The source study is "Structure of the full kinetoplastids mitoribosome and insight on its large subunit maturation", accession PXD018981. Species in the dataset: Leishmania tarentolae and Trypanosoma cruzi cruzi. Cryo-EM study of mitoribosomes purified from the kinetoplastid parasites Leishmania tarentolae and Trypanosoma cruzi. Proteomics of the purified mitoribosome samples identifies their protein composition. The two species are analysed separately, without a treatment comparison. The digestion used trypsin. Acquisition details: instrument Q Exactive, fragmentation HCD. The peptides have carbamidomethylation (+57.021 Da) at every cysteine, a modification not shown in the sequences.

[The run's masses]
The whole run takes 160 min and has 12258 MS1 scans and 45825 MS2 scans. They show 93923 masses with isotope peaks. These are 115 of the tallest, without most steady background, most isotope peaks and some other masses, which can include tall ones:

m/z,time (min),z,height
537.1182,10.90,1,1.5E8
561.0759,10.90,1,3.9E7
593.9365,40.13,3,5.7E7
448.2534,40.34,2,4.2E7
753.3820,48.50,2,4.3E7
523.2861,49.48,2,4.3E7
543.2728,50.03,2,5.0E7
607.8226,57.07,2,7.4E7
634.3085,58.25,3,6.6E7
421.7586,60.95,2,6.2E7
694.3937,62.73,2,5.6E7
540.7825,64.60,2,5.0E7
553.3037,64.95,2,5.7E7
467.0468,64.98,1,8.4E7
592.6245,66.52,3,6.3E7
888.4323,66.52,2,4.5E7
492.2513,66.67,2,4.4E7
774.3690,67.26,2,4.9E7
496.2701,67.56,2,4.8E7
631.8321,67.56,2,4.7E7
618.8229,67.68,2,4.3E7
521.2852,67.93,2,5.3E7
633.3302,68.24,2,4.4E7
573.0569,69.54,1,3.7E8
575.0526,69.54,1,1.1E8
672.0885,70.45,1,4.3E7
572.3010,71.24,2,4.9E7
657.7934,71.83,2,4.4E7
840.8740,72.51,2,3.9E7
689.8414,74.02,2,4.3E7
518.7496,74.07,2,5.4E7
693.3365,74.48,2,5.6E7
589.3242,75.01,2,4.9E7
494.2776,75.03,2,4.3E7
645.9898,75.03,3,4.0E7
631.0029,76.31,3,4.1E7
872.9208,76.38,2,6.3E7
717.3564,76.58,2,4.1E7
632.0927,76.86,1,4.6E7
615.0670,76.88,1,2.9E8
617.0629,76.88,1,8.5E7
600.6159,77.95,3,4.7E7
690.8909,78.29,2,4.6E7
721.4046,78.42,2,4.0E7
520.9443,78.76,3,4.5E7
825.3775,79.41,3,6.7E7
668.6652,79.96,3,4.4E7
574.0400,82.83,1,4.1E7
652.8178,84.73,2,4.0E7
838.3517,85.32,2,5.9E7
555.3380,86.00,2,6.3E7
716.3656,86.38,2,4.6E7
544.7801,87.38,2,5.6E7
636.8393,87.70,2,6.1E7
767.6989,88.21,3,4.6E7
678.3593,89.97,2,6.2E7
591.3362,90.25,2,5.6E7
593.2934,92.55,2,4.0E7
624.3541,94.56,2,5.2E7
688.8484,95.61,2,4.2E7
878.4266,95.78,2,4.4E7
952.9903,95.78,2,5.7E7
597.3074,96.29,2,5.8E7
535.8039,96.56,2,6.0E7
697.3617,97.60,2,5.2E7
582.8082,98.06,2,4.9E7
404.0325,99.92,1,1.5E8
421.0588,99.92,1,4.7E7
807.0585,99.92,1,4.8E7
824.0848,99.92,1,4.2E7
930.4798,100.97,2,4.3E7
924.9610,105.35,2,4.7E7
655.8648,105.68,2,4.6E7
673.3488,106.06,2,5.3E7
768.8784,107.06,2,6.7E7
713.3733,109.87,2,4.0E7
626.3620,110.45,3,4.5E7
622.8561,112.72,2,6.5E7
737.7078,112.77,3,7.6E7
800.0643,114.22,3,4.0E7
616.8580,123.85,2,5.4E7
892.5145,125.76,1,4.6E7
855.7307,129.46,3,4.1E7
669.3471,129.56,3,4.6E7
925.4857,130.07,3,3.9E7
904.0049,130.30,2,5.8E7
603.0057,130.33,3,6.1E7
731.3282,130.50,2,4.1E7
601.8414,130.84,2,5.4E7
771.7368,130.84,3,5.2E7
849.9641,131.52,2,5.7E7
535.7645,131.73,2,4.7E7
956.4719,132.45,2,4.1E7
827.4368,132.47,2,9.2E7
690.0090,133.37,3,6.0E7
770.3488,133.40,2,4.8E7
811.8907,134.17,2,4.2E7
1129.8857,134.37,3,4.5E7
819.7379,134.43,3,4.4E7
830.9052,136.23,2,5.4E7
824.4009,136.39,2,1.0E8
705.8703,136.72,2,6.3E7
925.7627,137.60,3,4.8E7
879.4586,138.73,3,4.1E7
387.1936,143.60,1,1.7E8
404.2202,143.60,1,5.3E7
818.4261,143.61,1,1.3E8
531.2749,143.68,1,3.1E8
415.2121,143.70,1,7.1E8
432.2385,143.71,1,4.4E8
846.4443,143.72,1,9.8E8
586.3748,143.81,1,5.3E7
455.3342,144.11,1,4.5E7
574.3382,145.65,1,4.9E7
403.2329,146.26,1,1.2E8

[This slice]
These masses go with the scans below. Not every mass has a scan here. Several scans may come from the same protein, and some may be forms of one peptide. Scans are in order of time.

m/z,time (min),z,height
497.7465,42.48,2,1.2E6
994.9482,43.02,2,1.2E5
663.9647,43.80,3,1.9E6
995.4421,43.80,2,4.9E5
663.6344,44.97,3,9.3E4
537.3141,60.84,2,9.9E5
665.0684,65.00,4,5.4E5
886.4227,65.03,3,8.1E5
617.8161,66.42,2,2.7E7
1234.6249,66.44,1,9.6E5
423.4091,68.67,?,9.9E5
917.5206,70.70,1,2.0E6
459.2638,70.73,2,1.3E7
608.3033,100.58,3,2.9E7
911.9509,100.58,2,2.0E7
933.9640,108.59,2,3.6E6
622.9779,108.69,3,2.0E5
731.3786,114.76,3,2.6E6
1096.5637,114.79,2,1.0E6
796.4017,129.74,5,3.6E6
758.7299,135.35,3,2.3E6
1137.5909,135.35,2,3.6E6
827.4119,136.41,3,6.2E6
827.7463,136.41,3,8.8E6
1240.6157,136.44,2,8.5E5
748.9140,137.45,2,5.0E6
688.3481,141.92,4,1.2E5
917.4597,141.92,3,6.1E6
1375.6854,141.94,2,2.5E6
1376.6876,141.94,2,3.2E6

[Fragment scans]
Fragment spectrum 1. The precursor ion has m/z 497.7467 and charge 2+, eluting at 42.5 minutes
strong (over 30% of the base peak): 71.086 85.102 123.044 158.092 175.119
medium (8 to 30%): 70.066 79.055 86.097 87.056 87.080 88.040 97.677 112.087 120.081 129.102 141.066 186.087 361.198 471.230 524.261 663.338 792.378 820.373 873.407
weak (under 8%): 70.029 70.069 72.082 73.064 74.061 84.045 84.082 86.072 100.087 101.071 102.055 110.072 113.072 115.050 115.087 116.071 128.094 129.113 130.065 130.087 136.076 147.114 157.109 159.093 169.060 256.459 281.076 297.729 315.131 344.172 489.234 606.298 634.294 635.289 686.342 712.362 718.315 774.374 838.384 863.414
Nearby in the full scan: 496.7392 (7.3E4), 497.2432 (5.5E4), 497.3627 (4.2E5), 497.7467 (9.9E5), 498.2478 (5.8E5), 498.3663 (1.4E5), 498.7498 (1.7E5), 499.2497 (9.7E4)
Best match: NAERYWR
Confidence: very high
Runners-up: n/a
Protein: Uncharacterized protein (LtaPh_1612200, A0A640KCQ4)
Annotation: y1 = 175.12; y2 = 361.20; y3 = 524.26; b2 = 186.09; b3 = 315.13; b4 = 471.23; b5 = 634.29; b6 = 820.37; y1-H2O = 157.11; y2-NH3 = 344.17; y4-NH3 = 663.34; y5-NH3 = 792.38; y6-NH3 = 863.41; b2-NH3 = 169.06; a1 = 87.06; a2 = 158.09; a5 = 606.30; p-NH3 2+ = 489.23; internal-ERYW = 635.29; imm(E-H2O) = 84.05; imm(E) = 102.06; imm(R-NH3) = 112.09; imm(R) = 129.11; imm(Y) = 136.08; imm(W) = 159.09

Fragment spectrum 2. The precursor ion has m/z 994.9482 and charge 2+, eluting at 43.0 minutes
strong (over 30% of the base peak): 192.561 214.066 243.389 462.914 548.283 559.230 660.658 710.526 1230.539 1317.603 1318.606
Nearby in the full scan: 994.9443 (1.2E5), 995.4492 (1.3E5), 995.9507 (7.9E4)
Best match: GTEEAALSSGNHESASAQSR
Confidence: low
Runners-up: n/a
Protein: Uncharacterized protein (LtaPh_1612200, A0A640KCQ4), if the peptide is right
Annotation: y5 = 548.28; y12 = 1230.54; y13 = 1317.60; b6 = 559.23; y13 isotope = 1318.61

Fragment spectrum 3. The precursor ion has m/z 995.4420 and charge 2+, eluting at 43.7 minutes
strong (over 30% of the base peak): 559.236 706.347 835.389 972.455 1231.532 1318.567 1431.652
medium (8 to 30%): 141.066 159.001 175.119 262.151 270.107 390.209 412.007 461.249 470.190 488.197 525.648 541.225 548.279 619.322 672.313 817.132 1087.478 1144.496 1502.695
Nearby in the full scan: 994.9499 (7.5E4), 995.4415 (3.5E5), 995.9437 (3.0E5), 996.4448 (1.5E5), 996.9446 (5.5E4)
Best match: GTEEAALSSGN[+0.9840]HESASAQSR
Confidence: very high
Runners-up: n/a
Protein: Uncharacterized protein (LtaPh_1612200, A0A640KCQ4)
Annotation: y1 = 175.12; y2 = 262.15; y3 = 390.21; y4 = 461.25; y5 = 548.28; y6 = 619.32; y7 = 706.35; y8 = 835.39; y9 = 972.46; y10 = 1087.48; y11 = 1144.50; y12 = 1231.53; y13 = 1318.57; y14 = 1431.65; y15 = 1502.70; b5 = 488.20; b6 = 559.24; b7 = 672.31; b2-H2O = 141.07; b3-H2O = 270.11; b5-H2O = 470.19; b6-H2O = 541.23

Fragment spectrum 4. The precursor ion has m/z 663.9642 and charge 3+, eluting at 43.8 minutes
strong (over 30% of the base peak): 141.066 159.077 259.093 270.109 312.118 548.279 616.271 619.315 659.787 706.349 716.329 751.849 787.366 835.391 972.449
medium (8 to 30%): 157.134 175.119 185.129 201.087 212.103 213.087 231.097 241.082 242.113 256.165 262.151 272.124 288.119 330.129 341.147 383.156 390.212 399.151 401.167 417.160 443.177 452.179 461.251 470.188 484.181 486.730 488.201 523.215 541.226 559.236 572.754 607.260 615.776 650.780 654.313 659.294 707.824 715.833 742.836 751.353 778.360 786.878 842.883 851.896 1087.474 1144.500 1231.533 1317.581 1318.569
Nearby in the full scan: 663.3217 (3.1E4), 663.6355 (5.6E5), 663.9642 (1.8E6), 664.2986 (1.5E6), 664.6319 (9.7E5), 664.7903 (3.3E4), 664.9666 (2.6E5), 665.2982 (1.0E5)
Same neutral mass as scan 3, in a different charge state and at about the same time. The peaks in common include that scan's y6, y7, y8, y9, y10, y11, y12 and y13.
Best match: GTEEAALSSGN[+0.9840]HESASAQSR
Confidence: very high
Runners-up: n/a
Protein: Uncharacterized protein (LtaPh_1612200, A0A640KCQ4)
Annotation: y1 = 175.12; y2 = 262.15; y3 = 390.21; y4 = 461.25; y5 = 548.28; y6 = 619.32; y7 = 706.35; y8 = 835.39; y9 = 972.45; y9 2+ = 486.73; y10 = 1087.47; y11 = 1144.50; y11 2+ = 572.75; y12 = 1231.53; y12 2+ = 616.27; y13 = 1318.57; y13 2+ = 659.79; y14 2+ = 716.33; y15 2+ = 751.85; y16 2+ = 787.37; y17 2+ = 851.90; b2 = 159.08; b3 = 288.12; b4 = 417.16; b5 = 488.20; b6 = 559.24; y12-H2O 2+ = 607.26; y13-H2O 2+ = 650.78; y15-H2O 2+ = 742.84; y16-H2O 2+ = 778.36; y17-H2O 2+ = 842.88; b2-H2O = 141.07; b3-H2O = 270.11; b4-H2O = 399.15; b5-H2O = 470.19; b6-H2O = 541.23; b7-H2O = 654.31; internal-AL-CO = 157.13; internal-AL = 185.13; internal-EA = 201.09; internal-TE-H2O = 213.09; internal-TE = 231.10; internal-EE-H2O = 241.08; internal-AAL = 256.17; internal-EE = 259.09; internal-EAA = 272.12; internal-EEA-H2O = 312.12; internal-EEA = 330.13; internal-EEAA = 401.17

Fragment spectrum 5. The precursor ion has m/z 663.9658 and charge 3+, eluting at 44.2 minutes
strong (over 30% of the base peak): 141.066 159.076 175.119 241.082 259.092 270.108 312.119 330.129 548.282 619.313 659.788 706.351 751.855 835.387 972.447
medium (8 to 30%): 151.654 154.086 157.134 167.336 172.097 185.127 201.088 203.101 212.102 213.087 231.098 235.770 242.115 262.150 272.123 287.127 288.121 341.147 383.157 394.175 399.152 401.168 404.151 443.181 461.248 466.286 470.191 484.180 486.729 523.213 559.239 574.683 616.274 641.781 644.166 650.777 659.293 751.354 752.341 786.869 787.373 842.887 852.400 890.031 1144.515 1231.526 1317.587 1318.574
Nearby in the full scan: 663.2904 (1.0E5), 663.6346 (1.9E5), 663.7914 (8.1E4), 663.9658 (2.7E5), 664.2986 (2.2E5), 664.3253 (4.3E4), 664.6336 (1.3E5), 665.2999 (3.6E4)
The same precursor as scan 4 and at about the same time. The peaks in common include scan 4's y9 2+, y11, y12, y12 2+, y13, y13 2+, y15 2+ and y16 2+.
Best match: GTEEAALSSGN[+0.9840]HESASAQSR
Confidence: high
Runners-up: n/a
Protein: Uncharacterized protein (LtaPh_1612200, A0A640KCQ4)
Annotation: y1 = 175.12; y2 = 262.15; y4 = 461.25; y5 = 548.28; y6 = 619.31; y7 = 706.35; y8 = 835.39; y9 = 972.45; y9 2+ = 486.73; y11 = 1144.52; y12 = 1231.53; y12 2+ = 616.27; y13 = 1318.57; y13 2+ = 659.79; y15 2+ = 751.86; y16 2+ = 787.37; b2 = 159.08; b3 = 288.12; b6 = 559.24; y13-H2O 2+ = 650.78; y17-H2O 2+ = 842.89; b2-H2O = 141.07; b3-H2O = 270.11; b4-H2O = 399.15; b5-H2O = 470.19; internal-AL-CO = 157.13; internal-AL = 185.13; internal-EA = 201.09; internal-TE-H2O = 213.09; internal-TE = 231.10; internal-EE-H2O = 241.08; internal-EE = 259.09; internal-EAA = 272.12; internal-EEA-H2O = 312.12; internal-EEA = 330.13; internal-EEAA = 401.17

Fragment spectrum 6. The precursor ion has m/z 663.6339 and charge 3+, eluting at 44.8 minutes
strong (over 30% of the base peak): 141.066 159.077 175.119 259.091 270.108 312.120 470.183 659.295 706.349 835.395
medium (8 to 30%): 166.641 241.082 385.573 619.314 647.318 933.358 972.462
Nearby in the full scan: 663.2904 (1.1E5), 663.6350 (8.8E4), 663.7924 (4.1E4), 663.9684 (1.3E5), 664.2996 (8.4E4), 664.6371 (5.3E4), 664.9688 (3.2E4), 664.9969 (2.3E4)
Compared with scan 3, the neutral mass is about 0.99 Da lighter. The peaks in common include scan 3's y1, y6, y7, y8 and y9.
Best match: GTEEAALSSGNHESASAQSR
Confidence: high
Runners-up: n/a
Protein: Uncharacterized protein (LtaPh_1612200, A0A640KCQ4)
Annotation: y1 = 175.12; y6 = 619.31; y7 = 706.35; y8 = 835.40; y9 = 972.46; y13 2+ = 659.30; b2 = 159.08; b2-H2O = 141.07; b3-H2O = 270.11; b5-H2O = 470.18; internal-EE-H2O = 241.08; internal-EE = 259.09

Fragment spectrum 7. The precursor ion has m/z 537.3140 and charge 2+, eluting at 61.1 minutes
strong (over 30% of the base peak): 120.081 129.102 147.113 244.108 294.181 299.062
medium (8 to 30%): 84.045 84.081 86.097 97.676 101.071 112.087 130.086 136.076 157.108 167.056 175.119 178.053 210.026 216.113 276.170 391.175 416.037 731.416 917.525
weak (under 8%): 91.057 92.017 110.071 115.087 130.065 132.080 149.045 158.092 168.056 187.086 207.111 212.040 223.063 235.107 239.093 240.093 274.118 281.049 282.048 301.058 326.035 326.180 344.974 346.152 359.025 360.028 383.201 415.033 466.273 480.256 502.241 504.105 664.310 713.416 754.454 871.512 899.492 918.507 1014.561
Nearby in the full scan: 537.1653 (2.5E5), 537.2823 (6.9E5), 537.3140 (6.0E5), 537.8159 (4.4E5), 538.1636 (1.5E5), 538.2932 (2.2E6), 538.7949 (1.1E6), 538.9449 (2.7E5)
Best match: RYGILAGPAR
Confidence: high
Runners-up: n/a
Protein: Uncharacterized protein (LtaPh_1612200, A0A640KCQ4)
Annotation: y1 = 175.12; y8 = 754.45; y9 = 917.53; b7 = 731.42; y1-H2O = 157.11; y1-NH3 = 158.09; y3-NH3 = 326.18; y4-NH3 = 383.20; b7-H2O = 713.42; imm(L/I) = 86.10; imm(R-NH3) = 112.09; imm(Y) = 136.08

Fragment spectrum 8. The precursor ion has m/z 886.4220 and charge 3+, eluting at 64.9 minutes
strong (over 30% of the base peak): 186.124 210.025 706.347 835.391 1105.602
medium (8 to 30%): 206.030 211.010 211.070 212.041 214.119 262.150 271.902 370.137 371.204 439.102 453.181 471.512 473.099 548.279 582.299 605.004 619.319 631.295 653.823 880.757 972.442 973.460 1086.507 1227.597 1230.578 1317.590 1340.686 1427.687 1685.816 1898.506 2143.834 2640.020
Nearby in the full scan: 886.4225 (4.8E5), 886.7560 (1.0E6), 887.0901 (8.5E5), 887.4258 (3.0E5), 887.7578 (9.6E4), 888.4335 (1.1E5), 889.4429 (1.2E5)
Compared with scan 6, this peptide measures about 668.36 Da heavier. The peaks in common include scan 6's y6, y7, y8 and y9.
Best match: NVLEGRGTEEAALSSGNHESASAQSR
Confidence: high
Runners-up: n/a
Protein: Uncharacterized protein (LtaPh_1612200, A0A640KCQ4)
Annotation: y2 = 262.15; y5 = 548.28; y6 = 619.32; y7 = 706.35; y8 = 835.39; y9 = 972.44; y10 = 1086.51; y13 = 1317.59; b2 = 214.12; b12 = 1227.60; b13 = 1340.69; b17 = 1685.82; a2 = 186.12; p-NH3 3+ = 880.76

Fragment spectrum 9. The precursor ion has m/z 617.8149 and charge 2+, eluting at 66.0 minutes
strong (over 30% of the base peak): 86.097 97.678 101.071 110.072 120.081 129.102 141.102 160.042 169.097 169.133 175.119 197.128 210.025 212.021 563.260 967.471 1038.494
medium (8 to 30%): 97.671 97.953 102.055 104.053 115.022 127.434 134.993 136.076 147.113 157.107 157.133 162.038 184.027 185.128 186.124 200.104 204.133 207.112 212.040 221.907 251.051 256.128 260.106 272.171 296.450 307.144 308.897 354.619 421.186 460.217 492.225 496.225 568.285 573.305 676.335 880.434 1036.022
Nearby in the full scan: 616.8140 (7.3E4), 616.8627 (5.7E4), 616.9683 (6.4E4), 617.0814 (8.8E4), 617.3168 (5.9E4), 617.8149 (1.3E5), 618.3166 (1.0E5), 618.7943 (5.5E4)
Best match: VPASGFIAANCK
Confidence: very high
Runners-up: n/a
Protein: Uncharacterized protein (LtaPh_1612200, A0A640KCQ4)
Annotation: y1 = 147.11; y2 = 307.14; y3 = 421.19; y4 = 492.23; y5 = 563.26; y6 = 676.34; y8 = 880.43; y9 = 967.47; y10 = 1038.49; y11 2+ = 568.29; b2 = 197.13; y1-H2O = 129.10; a2 = 169.13; internal-PAS = 256.13; internal-PASGF = 460.22; internal-PASGFI = 573.31; imm(L/I) = 86.10; imm(F) = 120.08

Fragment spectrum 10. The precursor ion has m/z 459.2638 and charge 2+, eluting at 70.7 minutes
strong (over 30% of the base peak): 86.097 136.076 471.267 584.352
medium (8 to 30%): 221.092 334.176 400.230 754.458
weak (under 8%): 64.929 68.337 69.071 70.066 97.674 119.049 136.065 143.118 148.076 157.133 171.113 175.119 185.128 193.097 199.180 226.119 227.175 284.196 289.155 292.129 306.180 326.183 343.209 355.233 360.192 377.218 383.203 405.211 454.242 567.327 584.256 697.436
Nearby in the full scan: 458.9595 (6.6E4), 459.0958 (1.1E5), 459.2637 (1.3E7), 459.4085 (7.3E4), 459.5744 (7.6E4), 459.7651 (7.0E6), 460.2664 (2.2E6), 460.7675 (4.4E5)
Best match: YGILAGPAR
Confidence: very high
Runners-up: n/a
Protein: Uncharacterized protein (LtaPh_1612200, A0A640KCQ4)
Annotation: y1 = 175.12; y3 = 343.21; y4 = 400.23; y5 = 471.27; y6 = 584.35; y7 = 697.44; y8 = 754.46; b2 = 221.09; b3 = 334.18; y3-NH3 = 326.18; y4-NH3 = 383.20; y5-NH3 = 454.24; y6-NH3 = 567.33; a2 = 193.10; a3 = 306.18; internal-GI-CO = 143.12; internal-LA-CO = 157.13; internal-GI = 171.11; internal-LA = 185.13; internal-IL-CO = 199.18; internal-AGP = 226.12; internal-IL = 227.18; internal-GIL = 284.20; internal-GILA = 355.23; imm(P) = 70.07; imm(L/I) = 86.10; imm(Y) = 136.08

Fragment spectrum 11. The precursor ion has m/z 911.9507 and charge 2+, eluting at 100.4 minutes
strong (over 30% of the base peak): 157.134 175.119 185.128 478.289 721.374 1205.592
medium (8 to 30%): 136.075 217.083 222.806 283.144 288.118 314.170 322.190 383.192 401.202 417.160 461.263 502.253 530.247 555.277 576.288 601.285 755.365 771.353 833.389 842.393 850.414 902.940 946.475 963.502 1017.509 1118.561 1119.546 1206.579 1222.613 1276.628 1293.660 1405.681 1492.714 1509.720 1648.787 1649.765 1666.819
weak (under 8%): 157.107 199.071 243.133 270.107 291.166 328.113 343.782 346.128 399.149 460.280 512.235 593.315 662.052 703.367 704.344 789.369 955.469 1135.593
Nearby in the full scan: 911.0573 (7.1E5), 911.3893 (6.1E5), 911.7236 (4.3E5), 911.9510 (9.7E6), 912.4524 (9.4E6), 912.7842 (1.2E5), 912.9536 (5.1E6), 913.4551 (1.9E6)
Best match: ALESEASTAIEQDFRR
Confidence: very high
Runners-up: n/a
Protein: Uncharacterized protein (LtaPh_1612200, A0A640KCQ4)
Annotation: y1 = 175.12; y3 = 478.29; y4 = 593.32; y5 = 721.37; y6 = 850.41; y7 = 963.50; y9 = 1135.59; y10 = 1222.61; y11 = 1293.66; y13 = 1509.72; y13 2+ = 755.37; b2 = 185.13; b3 = 314.17; b4 = 401.20; b5 = 530.25; b6 = 601.29; b8 = 789.37; b15 = 1648.79; y1-H2O = 157.11; y3-H2O = 460.28; y3-NH3 = 461.26; y4-NH3 = 576.29; y5-H2O = 703.37; y5-NH3 = 704.34; y6-NH3 = 833.39; y7-NH3 = 946.48; y8-NH3 = 1017.51; y9-NH3 = 1118.56; y10-NH3 = 1205.59; y11-NH3 = 1276.63; y12-NH3 = 1405.68; y13-NH3 = 1492.71; b4-H2O = 383.19; b5-H2O = 512.24; b8-H2O = 771.35; b9-H2O = 842.39; b10-H2O = 955.47; a2 = 157.13; a5 = 502.25; p-H2O 2+ = 902.94; internal-ES-H2O = 199.07; internal-ES = 217.08; internal-LE = 243.13; internal-SEA-H2O = 270.11; internal-SEA = 288.12; internal-ESEA = 417.16

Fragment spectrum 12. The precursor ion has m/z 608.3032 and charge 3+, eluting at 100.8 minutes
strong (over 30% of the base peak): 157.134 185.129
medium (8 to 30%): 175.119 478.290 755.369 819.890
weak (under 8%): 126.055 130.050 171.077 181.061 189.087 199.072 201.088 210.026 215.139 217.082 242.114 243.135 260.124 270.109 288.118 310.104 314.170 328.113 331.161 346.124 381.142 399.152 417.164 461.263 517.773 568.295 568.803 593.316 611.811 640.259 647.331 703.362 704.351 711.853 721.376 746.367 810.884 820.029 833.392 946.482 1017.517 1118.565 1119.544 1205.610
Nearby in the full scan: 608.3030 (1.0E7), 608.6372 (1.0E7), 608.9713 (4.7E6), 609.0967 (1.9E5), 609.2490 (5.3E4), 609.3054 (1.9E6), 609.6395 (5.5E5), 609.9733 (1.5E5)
Same neutral mass as scan 11, at another charge and at about the same time. Recurring here: scan 11's b2, b3, y1, y3, y4, y5 and y13 2+.
Best match: ALESEASTAIEQDFRR
Confidence: very high
Runners-up: n/a
Protein: Uncharacterized protein (LtaPh_1612200, A0A640KCQ4)
Annotation: y1 = 175.12; y3 = 478.29; y4 = 593.32; y5 = 721.38; y8 2+ = 517.77; y9 2+ = 568.30; y10 2+ = 611.81; y11 2+ = 647.33; y12 2+ = 711.85; y13 2+ = 755.37; y14 2+ = 819.89; b2 = 185.13; b3 = 314.17; y3-NH3 = 461.26; y5-H2O = 703.36; y5-NH3 = 704.35; y6-NH3 = 833.39; y7-NH3 = 946.48; y8-NH3 = 1017.52; y9-NH3 = 1118.57; y13-H2O 2+ = 746.37; y14-H2O 2+ = 810.88; a2 = 157.13; internal-ST-H2O = 171.08; internal-ST = 189.09; internal-ES-H2O = 199.07; internal-EA = 201.09; internal-LE-CO = 215.14; internal-ES = 217.08; internal-AST-H2O = 242.11; internal-LE = 243.14; internal-AST = 260.12; internal-SEA-H2O = 270.11; internal-SEA = 288.12; internal-ESE-H2O = 328.11; internal-ASTA = 331.16; internal-ESE = 346.12; internal-ESEA = 417.16

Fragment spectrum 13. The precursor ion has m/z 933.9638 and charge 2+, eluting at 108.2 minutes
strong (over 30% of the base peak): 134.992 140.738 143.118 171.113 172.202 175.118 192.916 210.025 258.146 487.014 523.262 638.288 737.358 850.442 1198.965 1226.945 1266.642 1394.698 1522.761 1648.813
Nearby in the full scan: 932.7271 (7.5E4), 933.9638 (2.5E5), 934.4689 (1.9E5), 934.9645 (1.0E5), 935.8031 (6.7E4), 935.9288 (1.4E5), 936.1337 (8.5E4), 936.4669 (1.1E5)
Best match: AVSSGAQSDTLLVDSFNR
Confidence: very high
Runners-up: n/a
Protein: Uncharacterized protein (LtaPh_1612200, A0A640KCQ4)
Annotation: y1 = 175.12; y4 = 523.26; y5 = 638.29; y6 = 737.36; y7 = 850.44; y11 = 1266.64; y12 = 1394.70; y14 = 1522.76; b2 = 171.11; b3 = 258.15; a2 = 143.12

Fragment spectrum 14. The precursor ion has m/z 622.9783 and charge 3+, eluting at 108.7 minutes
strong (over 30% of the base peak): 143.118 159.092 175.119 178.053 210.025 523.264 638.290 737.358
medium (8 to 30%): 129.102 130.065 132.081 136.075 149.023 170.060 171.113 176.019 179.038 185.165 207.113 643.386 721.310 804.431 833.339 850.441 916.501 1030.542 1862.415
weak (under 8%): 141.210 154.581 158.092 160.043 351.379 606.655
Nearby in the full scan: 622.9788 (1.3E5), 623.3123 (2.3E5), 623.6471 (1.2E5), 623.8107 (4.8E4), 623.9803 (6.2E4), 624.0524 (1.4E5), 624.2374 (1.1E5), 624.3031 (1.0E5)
Same neutral mass as scan 13, in a different charge state and at about the same time. The peaks in common include scan 13's b2, y1, y4, y5, y6 and y7.
Best match: AVSSGAQSDTLLVDSFNR
Confidence: high
Runners-up: n/a
Protein: Uncharacterized protein (LtaPh_1612200, A0A640KCQ4)
Annotation: y1 = 175.12; y4 = 523.26; y5 = 638.29; y6 = 737.36; y7 = 850.44; b2 = 171.11; y1-NH3 = 158.09; a2 = 143.12

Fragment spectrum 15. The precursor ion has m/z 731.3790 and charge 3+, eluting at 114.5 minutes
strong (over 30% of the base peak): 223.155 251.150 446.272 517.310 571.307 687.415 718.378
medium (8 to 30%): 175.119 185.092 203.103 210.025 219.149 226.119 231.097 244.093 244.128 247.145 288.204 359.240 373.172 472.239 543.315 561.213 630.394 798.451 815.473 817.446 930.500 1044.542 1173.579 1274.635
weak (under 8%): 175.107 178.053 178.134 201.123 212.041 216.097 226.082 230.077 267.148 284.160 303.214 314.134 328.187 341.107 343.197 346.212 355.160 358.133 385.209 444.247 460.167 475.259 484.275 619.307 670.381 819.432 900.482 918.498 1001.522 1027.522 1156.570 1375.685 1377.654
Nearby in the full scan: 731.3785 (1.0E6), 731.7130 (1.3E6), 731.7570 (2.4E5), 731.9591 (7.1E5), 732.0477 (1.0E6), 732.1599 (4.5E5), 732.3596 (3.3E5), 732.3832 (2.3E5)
Best match: DKEVVFVTTENDQGLASALR
Confidence: very high
Runners-up: n/a
Protein: Uncharacterized protein (LtaPh_1612200, A0A640KCQ4)
Annotation: y1 = 175.12; y2 = 288.20; y3 = 359.24; y4 = 446.27; y5 = 517.31; y6 = 630.39; y7 = 687.42; y8 = 815.47; y9 = 930.50; y10 = 1044.54; y11 = 1173.58; y12 = 1274.64; y13 = 1375.69; b2 = 244.13; b3 = 373.17; b4 = 472.24; b5 = 571.31; b6 = 718.38; b7 = 817.45; b8 = 918.50; b12 = 1377.65; y8-NH3 = 798.45; y10-NH3 = 1027.52; y11-NH3 = 1156.57; b2-H2O = 226.12; b3-H2O = 355.16; b8-H2O = 900.48; b9-H2O = 1001.52; a4 = 444.25; a5 = 543.32; internal-TT-CO = 175.11; internal-TT-H2O = 185.09; internal-VT = 201.12; internal-TT = 203.10; internal-EN-CO = 216.10; internal-VF-CO = 219.15; internal-EN-H2O = 226.08; internal-ND = 230.08; internal-TE = 231.10; internal-EN = 244.09; internal-VF = 247.15; internal-EVV = 328.19; internal-LASA = 343.20; internal-VVF = 346.21; internal-NDQ = 358.13; internal-TEND = 460.17; internal-EVVF = 475.26

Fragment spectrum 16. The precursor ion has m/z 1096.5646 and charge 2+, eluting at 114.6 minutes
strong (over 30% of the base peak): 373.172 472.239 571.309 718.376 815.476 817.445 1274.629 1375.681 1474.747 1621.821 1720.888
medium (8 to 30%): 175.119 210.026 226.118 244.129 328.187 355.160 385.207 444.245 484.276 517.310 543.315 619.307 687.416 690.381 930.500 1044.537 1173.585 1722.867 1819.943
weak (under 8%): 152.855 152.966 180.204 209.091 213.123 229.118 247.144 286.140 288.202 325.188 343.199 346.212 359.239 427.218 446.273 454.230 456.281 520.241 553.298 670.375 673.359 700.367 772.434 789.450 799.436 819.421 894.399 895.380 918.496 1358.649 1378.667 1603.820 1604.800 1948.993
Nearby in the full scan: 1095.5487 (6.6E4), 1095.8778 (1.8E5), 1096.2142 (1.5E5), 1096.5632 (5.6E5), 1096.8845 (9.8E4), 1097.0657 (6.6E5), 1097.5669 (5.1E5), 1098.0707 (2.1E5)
Same neutral mass as scan 15, at another charge and at about the same time. Recurring here: that scan's y5, y7, y8, y9, y10, y11, y12 and y13.
Best match: DKEVVFVTTENDQGLASALR
Confidence: very high
Runners-up: n/a
Protein: Uncharacterized protein (LtaPh_1612200, A0A640KCQ4)
Annotation: y1 = 175.12; y2 = 288.20; y3 = 359.24; y4 = 446.27; y5 = 517.31; y7 = 687.42; y8 = 815.48; y9 = 930.50; y10 = 1044.54; y11 = 1173.59; y12 = 1274.63; y13 = 1375.68; y14 = 1474.75; y15 = 1621.82; y16 = 1720.89; y17 = 1819.94; y18 = 1948.99; b2 = 244.13; b3 = 373.17; b4 = 472.24; b5 = 571.31; b6 = 718.38; b7 = 817.45; b8 = 918.50; y13-NH3 = 1358.65; y15-H2O = 1603.82; y15-NH3 = 1604.80; b2-H2O = 226.12; b3-H2O = 355.16; b4-H2O = 454.23; b5-H2O = 553.30; b6-H2O = 700.37; b7-H2O = 799.44; a4 = 444.25; a5 = 543.32; a6 = 690.38; a7 = 789.45; internal-EV = 229.12; internal-VF = 247.14; internal-EVV = 328.19; internal-LASA = 343.20; internal-VVF = 346.21; internal-KEVV = 456.28

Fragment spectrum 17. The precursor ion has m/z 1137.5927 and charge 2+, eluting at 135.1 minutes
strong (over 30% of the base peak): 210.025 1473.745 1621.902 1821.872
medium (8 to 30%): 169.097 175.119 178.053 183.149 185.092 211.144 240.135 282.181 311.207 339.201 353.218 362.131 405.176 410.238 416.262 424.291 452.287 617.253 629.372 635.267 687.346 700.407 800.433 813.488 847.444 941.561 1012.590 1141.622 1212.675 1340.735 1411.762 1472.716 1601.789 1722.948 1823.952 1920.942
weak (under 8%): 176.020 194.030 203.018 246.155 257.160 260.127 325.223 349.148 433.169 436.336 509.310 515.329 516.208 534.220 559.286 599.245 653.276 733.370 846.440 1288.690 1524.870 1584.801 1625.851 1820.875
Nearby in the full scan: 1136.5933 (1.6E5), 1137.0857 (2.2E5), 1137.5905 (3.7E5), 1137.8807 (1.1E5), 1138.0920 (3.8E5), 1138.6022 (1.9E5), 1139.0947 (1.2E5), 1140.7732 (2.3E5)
Best match: EYSATTPLAQAEAQIANVGLAR
Confidence: very high
Runners-up: n/a
Protein: Uncharacterized protein (LtaPh_1612200, A0A640KCQ4)
Annotation: y1 = 175.12; y2 = 246.16; y4 = 416.26; y5 = 515.33; y6 = 629.37; y7 = 700.41; y8 = 813.49; y9 = 941.56; y10 = 1012.59; y11 = 1141.62; y12 = 1212.68; y13 = 1340.74; y14 = 1411.76; y16 = 1621.90; y17 = 1722.95; b6 = 653.28; b3-H2O = 362.13; b4-H2O = 433.17; b5-H2O = 534.22; b6-H2O = 635.27; internal-PL-CO = 183.15; internal-PL = 211.14; internal-PLA = 282.18; internal-PLAQ = 410.24

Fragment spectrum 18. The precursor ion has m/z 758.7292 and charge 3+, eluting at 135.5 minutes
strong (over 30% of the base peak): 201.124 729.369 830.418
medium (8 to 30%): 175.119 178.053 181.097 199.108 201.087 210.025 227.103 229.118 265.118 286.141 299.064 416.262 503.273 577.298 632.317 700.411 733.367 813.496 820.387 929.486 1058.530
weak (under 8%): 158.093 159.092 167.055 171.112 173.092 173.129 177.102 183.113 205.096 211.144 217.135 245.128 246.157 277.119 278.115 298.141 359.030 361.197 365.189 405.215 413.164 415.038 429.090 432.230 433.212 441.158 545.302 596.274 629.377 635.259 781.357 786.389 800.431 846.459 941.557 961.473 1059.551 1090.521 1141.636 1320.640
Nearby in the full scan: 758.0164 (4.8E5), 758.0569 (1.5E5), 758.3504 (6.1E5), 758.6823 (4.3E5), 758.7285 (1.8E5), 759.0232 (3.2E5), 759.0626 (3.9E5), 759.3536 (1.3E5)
The same neutral mass as scan 17, at another charge and at about the same time. The peaks in common include scan 17's y1, y2, y4, y6, y7, y8, y9 and y11.
Best match: EYSATTPLAQAEAQIANVGLAR
Confidence: high
Runners-up: n/a
Protein: Uncharacterized protein (LtaPh_1612200, A0A640KCQ4)
Annotation: y1 = 175.12; y2 = 246.16; y4 = 416.26; y6 = 629.38; y7 = 700.41; y8 = 813.50; y9 = 941.56; y11 = 1141.64; y1-NH3 = 158.09; a2 = 265.12
Probable co-eluting peptide: DIGFYNAGDNFEVTPEAAWR [z=3] - b2 = 229.12; b3 = 286.14; y2 = 361.20; b4 = 433.21; y4 = 503.27; b5 = 596.27; y5 = 632.32; y6 = 729.37; b7 = 781.36; y7 = 830.42; y8 = 929.49; y9 = 1058.53

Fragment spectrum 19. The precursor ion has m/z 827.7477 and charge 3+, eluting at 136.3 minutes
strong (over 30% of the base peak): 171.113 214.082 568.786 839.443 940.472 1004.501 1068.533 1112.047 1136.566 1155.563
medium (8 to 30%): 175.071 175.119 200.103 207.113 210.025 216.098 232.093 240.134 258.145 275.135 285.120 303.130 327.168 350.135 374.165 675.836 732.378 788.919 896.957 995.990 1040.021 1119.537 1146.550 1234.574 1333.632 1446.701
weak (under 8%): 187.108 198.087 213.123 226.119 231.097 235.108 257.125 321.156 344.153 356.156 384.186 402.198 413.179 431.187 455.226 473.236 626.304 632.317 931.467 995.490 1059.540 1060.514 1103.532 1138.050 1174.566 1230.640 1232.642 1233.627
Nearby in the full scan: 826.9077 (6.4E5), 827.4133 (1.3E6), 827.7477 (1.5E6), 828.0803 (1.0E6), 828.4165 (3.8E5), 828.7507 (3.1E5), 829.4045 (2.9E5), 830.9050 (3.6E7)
Best match: AVSSGAQSDTLLVDSFNRFFYR selected as M+1
Confidence: very high
Runners-up: n/a
Protein: Uncharacterized protein (LtaPh_1612200, A0A640KCQ4)
Annotation: y1 = 175.12; y4 = 632.32; y8 = 1136.57; y8 2+ = 568.79; y9 2+ = 626.30; y10 2+ = 675.84; y11 2+ = 732.38; y12 2+ = 788.92; y13 2+ = 839.44; y14 2+ = 896.96; y15 2+ = 940.47; y16 2+ = 1004.50; y17 2+ = 1040.02; y18 2+ = 1068.53; y19 2+ = 1112.05; y20 2+ = 1155.56; b2 = 171.11; b3 = 258.15; b5 = 402.20; b6 = 473.24; y2-NH3 = 321.16; y8-NH3 = 1119.54; y9-NH3 = 1234.57; y10-NH3 = 1333.63; y15-H2O 2+ = 931.47; y16-H2O 2+ = 995.49; y16-NH3 2+ = 995.99; y19-NH3 2+ = 1103.53; y20-H2O 2+ = 1146.55; b3-H2O = 240.13; b4-H2O = 327.17; b5-H2O = 384.19; b6-H2O = 455.23; internal-SS = 175.07; internal-VS = 187.11; internal-QS-H2O = 198.09; internal-AQ = 200.10; internal-SF-CO = 207.11; internal-SSG-H2O = 214.08; internal-QS = 216.10; internal-SSG = 232.09; internal-SF = 235.11; internal-GAQ = 257.13; internal-SSGA = 303.13; internal-DSF = 350.14

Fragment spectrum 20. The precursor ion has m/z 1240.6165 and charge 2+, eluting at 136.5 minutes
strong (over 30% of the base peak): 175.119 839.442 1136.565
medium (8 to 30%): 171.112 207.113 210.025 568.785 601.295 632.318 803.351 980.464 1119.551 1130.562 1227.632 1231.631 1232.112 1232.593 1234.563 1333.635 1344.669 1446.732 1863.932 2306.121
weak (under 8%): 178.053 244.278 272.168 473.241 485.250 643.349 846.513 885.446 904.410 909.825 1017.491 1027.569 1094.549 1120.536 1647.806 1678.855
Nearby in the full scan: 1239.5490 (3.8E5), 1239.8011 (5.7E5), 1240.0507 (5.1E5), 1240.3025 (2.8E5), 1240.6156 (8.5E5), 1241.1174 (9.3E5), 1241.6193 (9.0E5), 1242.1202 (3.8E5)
Compared with scan 14, the neutral mass is about 613.31 Da heavier. Shared peaks include scan 14's b2 and y1. Shifted by that mass: that scan's y4 to 1136.57 (y8 here).
Best match: AVSSGAQSDTLLVDSFNRFFYR
Confidence: very high
Runners-up: n/a
Protein: Uncharacterized protein (LtaPh_1612200, A0A640KCQ4)
Annotation: y1 = 175.12; y3 = 485.25; y4 = 632.32; y8 = 1136.57; y13 2+ = 839.44; b2 = 171.11; b6 = 473.24; b7 = 601.30; b9 = 803.35; b10 = 904.41; b11 = 1017.49; b12 = 1130.56; b14 = 1344.67; b21 = 2306.12; y6-NH3 = 885.45; y8-NH3 = 1119.55; y9-NH3 = 1234.56; y10-NH3 = 1333.64; y11-NH3 = 1446.73; p-H2O 2+ = 1231.63; p-NH3 2+ = 1232.11

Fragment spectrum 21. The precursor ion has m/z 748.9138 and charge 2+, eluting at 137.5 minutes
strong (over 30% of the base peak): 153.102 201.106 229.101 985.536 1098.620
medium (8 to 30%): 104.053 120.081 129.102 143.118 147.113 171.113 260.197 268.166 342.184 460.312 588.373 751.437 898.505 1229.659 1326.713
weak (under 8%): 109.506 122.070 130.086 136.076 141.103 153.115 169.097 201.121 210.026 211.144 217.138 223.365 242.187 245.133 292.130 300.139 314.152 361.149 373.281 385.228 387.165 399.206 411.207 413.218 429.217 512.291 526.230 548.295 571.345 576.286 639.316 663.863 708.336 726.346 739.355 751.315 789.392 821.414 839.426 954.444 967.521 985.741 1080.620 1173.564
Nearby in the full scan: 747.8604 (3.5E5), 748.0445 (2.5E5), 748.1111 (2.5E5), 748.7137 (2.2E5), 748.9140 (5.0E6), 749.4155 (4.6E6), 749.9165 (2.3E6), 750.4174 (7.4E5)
Best match: VAPMLSFYQSLLK
Confidence: very high
Runners-up: n/a
Protein: Uncharacterized protein (LtaPh_1612200, A0A640KCQ4)
Annotation: y1 = 147.11; y2 = 260.20; y3 = 373.28; y4 = 460.31; y5 = 588.37; y6 = 751.44; y7 = 898.51; y8 = 985.54; y9 = 1098.62; y10 = 1229.66; y11 = 1326.71; y11 2+ = 663.86; b2 = 171.11; b3 = 268.17; b4 = 399.21; b5 = 512.29; y1-H2O = 129.10; y1-NH3 = 130.09; y2-H2O = 242.19; y5-NH3 = 571.35; y8-H2O = 967.52; b2-H2O = 153.10; a2 = 143.12; internal-AP-CO = 141.10; internal-AP = 169.10; internal-PM-CO = 201.11; internal-ML-CO = 217.14; internal-PM = 229.10; internal-ML = 245.13; internal-YQ = 292.13; internal-APM = 300.14; internal-PML = 342.18; internal-PMLS = 429.22; internal-SFYQ = 526.23; internal-PMLSF = 576.29; imm(M) = 104.05; imm(F) = 120.08; imm(Y) = 136.08

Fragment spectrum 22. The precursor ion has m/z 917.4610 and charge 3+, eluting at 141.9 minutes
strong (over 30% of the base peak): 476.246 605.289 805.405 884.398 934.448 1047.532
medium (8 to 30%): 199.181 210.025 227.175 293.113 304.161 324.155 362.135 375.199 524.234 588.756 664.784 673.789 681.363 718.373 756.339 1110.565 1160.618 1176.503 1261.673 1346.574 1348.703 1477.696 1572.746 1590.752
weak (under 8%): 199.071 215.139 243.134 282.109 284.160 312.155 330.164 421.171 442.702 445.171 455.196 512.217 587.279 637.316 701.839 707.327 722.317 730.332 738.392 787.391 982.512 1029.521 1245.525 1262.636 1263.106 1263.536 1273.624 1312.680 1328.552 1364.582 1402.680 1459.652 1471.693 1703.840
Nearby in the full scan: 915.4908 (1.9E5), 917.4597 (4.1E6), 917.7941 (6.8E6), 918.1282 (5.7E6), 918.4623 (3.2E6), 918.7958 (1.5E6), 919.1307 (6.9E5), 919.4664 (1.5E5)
Best match: LLPPEMGPFQYESTLIESIETAER
Confidence: very high
Runners-up: n/a
Protein: Uncharacterized protein (LtaPh_1612200, A0A640KCQ4)
Annotation: y2 = 304.16; y3 = 375.20; y4 = 476.25; y5 = 605.29; y6 = 718.37; y7 = 805.41; y8 = 934.45; y9 = 1047.53; y10 = 1160.62; y11 = 1261.67; y12 = 1348.70; b2 = 227.18; b6 = 681.36; b7 = 738.39; b9 = 982.51; b10 = 1110.57; b11 = 1273.62; b12 = 1402.68; b14 = 1590.75; b15 = 1703.84; y5-H2O = 587.28; y7-H2O = 787.39; y9-H2O = 1029.52; b13-H2O = 1471.69; b14-H2O = 1572.75; a2 = 199.18; internal-TL = 215.14; internal-IE = 243.13; internal-YE = 293.11; internal-IES-H2O = 312.16; internal-PPE = 324.16; internal-IES = 330.16; internal-QYE = 421.17; internal-PPEM = 455.20; internal-PPEMG = 512.22

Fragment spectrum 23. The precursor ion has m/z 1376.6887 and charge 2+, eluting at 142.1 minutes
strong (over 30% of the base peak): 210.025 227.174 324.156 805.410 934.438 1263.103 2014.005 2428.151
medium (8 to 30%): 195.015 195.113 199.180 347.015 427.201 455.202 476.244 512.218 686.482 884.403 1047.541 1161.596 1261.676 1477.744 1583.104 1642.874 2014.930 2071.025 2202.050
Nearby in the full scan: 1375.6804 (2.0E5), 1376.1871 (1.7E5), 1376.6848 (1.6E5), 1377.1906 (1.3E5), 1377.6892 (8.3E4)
Best match: LLPPEMGPFQ[+0.9840]YESTLIESIETAER selected as M+1
Confidence: moderate
Runners-up: LLPPEMGPFQYESTLIESIETAER selected as M+2 [very low]
Protein: Uncharacterized protein (LtaPh_1612200, A0A640KCQ4)
Annotation (top candidate): y4 = 476.24; y7 = 805.41; y8 = 934.44; y9 = 1047.54; y11 = 1261.68; y13 = 1477.74; y17 = 2014.01; y18 = 2071.03; y19 = 2202.05; y21 = 2428.15; y22 2+ = 1263.10; b2 = 227.17; a2 = 199.18; internal-PP = 195.11; internal-PPE = 324.16; internal-PPEM = 455.20; internal-PPEMG = 512.22

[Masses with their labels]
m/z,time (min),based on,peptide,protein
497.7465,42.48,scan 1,NAERYWR,Uncharacterized protein (A0A640KCQ4)
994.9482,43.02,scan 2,GTEEAALSSGNHESASAQSR (uncertain),"Uncharacterized protein (A0A640KCQ4), if the peptide is right"
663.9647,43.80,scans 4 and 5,GTEEAALSSGN[+0.9840]HESASAQSR,Uncharacterized protein (A0A640KCQ4)
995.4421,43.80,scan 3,GTEEAALSSGN[+0.9840]HESASAQSR,Uncharacterized protein (A0A640KCQ4)
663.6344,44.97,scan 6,GTEEAALSSGNHESASAQSR,Uncharacterized protein (A0A640KCQ4)
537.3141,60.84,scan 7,RYGILAGPAR,Uncharacterized protein (A0A640KCQ4)
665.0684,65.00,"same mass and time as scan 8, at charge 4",NVLEGRGTEEAALSSGNHESASAQSR,Uncharacterized protein (A0A640KCQ4)
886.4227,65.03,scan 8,NVLEGRGTEEAALSSGNHESASAQSR,Uncharacterized protein (A0A640KCQ4)
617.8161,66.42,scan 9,VPASGFIAANCK,Uncharacterized protein (A0A640KCQ4)
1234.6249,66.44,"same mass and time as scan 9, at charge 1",VPASGFIAANCK,Uncharacterized protein (A0A640KCQ4)
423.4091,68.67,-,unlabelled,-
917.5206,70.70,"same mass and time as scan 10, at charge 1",YGILAGPAR,Uncharacterized protein (A0A640KCQ4)
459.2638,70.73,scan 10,YGILAGPAR,Uncharacterized protein (A0A640KCQ4)
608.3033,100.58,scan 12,ALESEASTAIEQDFRR,Uncharacterized protein (A0A640KCQ4)
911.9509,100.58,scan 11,ALESEASTAIEQDFRR,Uncharacterized protein (A0A640KCQ4)
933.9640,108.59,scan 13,AVSSGAQSDTLLVDSFNR,Uncharacterized protein (A0A640KCQ4)
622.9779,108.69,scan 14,AVSSGAQSDTLLVDSFNR,Uncharacterized protein (A0A640KCQ4)
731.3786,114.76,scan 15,DKEVVFVTTENDQGLASALR,Uncharacterized protein (A0A640KCQ4)
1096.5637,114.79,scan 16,DKEVVFVTTENDQGLASALR,Uncharacterized protein (A0A640KCQ4)
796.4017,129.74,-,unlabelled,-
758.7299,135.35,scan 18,EYSATTPLAQAEAQIANVGLAR,Uncharacterized protein (A0A640KCQ4)
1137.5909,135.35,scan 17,EYSATTPLAQAEAQIANVGLAR,Uncharacterized protein (A0A640KCQ4)
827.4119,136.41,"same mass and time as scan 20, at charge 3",AVSSGAQSDTLLVDSFNRFFYR,Uncharacterized protein (A0A640KCQ4)
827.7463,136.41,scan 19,AVSSGAQSDTLLVDSFNRFFYR selected as M+1,Uncharacterized protein (A0A640KCQ4)
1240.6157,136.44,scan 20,AVSSGAQSDTLLVDSFNRFFYR,Uncharacterized protein (A0A640KCQ4)
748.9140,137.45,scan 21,VAPMLSFYQSLLK,Uncharacterized protein (A0A640KCQ4)
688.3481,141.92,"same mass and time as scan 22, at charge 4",LLPPEMGPFQYESTLIESIETAER,Uncharacterized protein (A0A640KCQ4)
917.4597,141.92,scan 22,LLPPEMGPFQYESTLIESIETAER,Uncharacterized protein (A0A640KCQ4)
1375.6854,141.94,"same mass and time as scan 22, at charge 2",LLPPEMGPFQYESTLIESIETAER,Uncharacterized protein (A0A640KCQ4)
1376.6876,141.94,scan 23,LLPPEMGPFQ[+0.9840]YESTLIESIETAER selected as M+1 (uncertain),Uncharacterized protein (A0A640KCQ4)

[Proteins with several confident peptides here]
- Scans 1, 3, 4, 5, 6, 7, 8, 9, 10, 11, 12, 13, 14, 15, 16, 17, 18, 19, 20, 21, 22 and 23: 13 peptides of Uncharacterized protein (LtaPh_1612200, A0A640KCQ4). These scans cover residues 1492-1515, 1518-1539, 1548-1567 and 1587-1692 of its 1813 residues. Scan 2 may belong here too.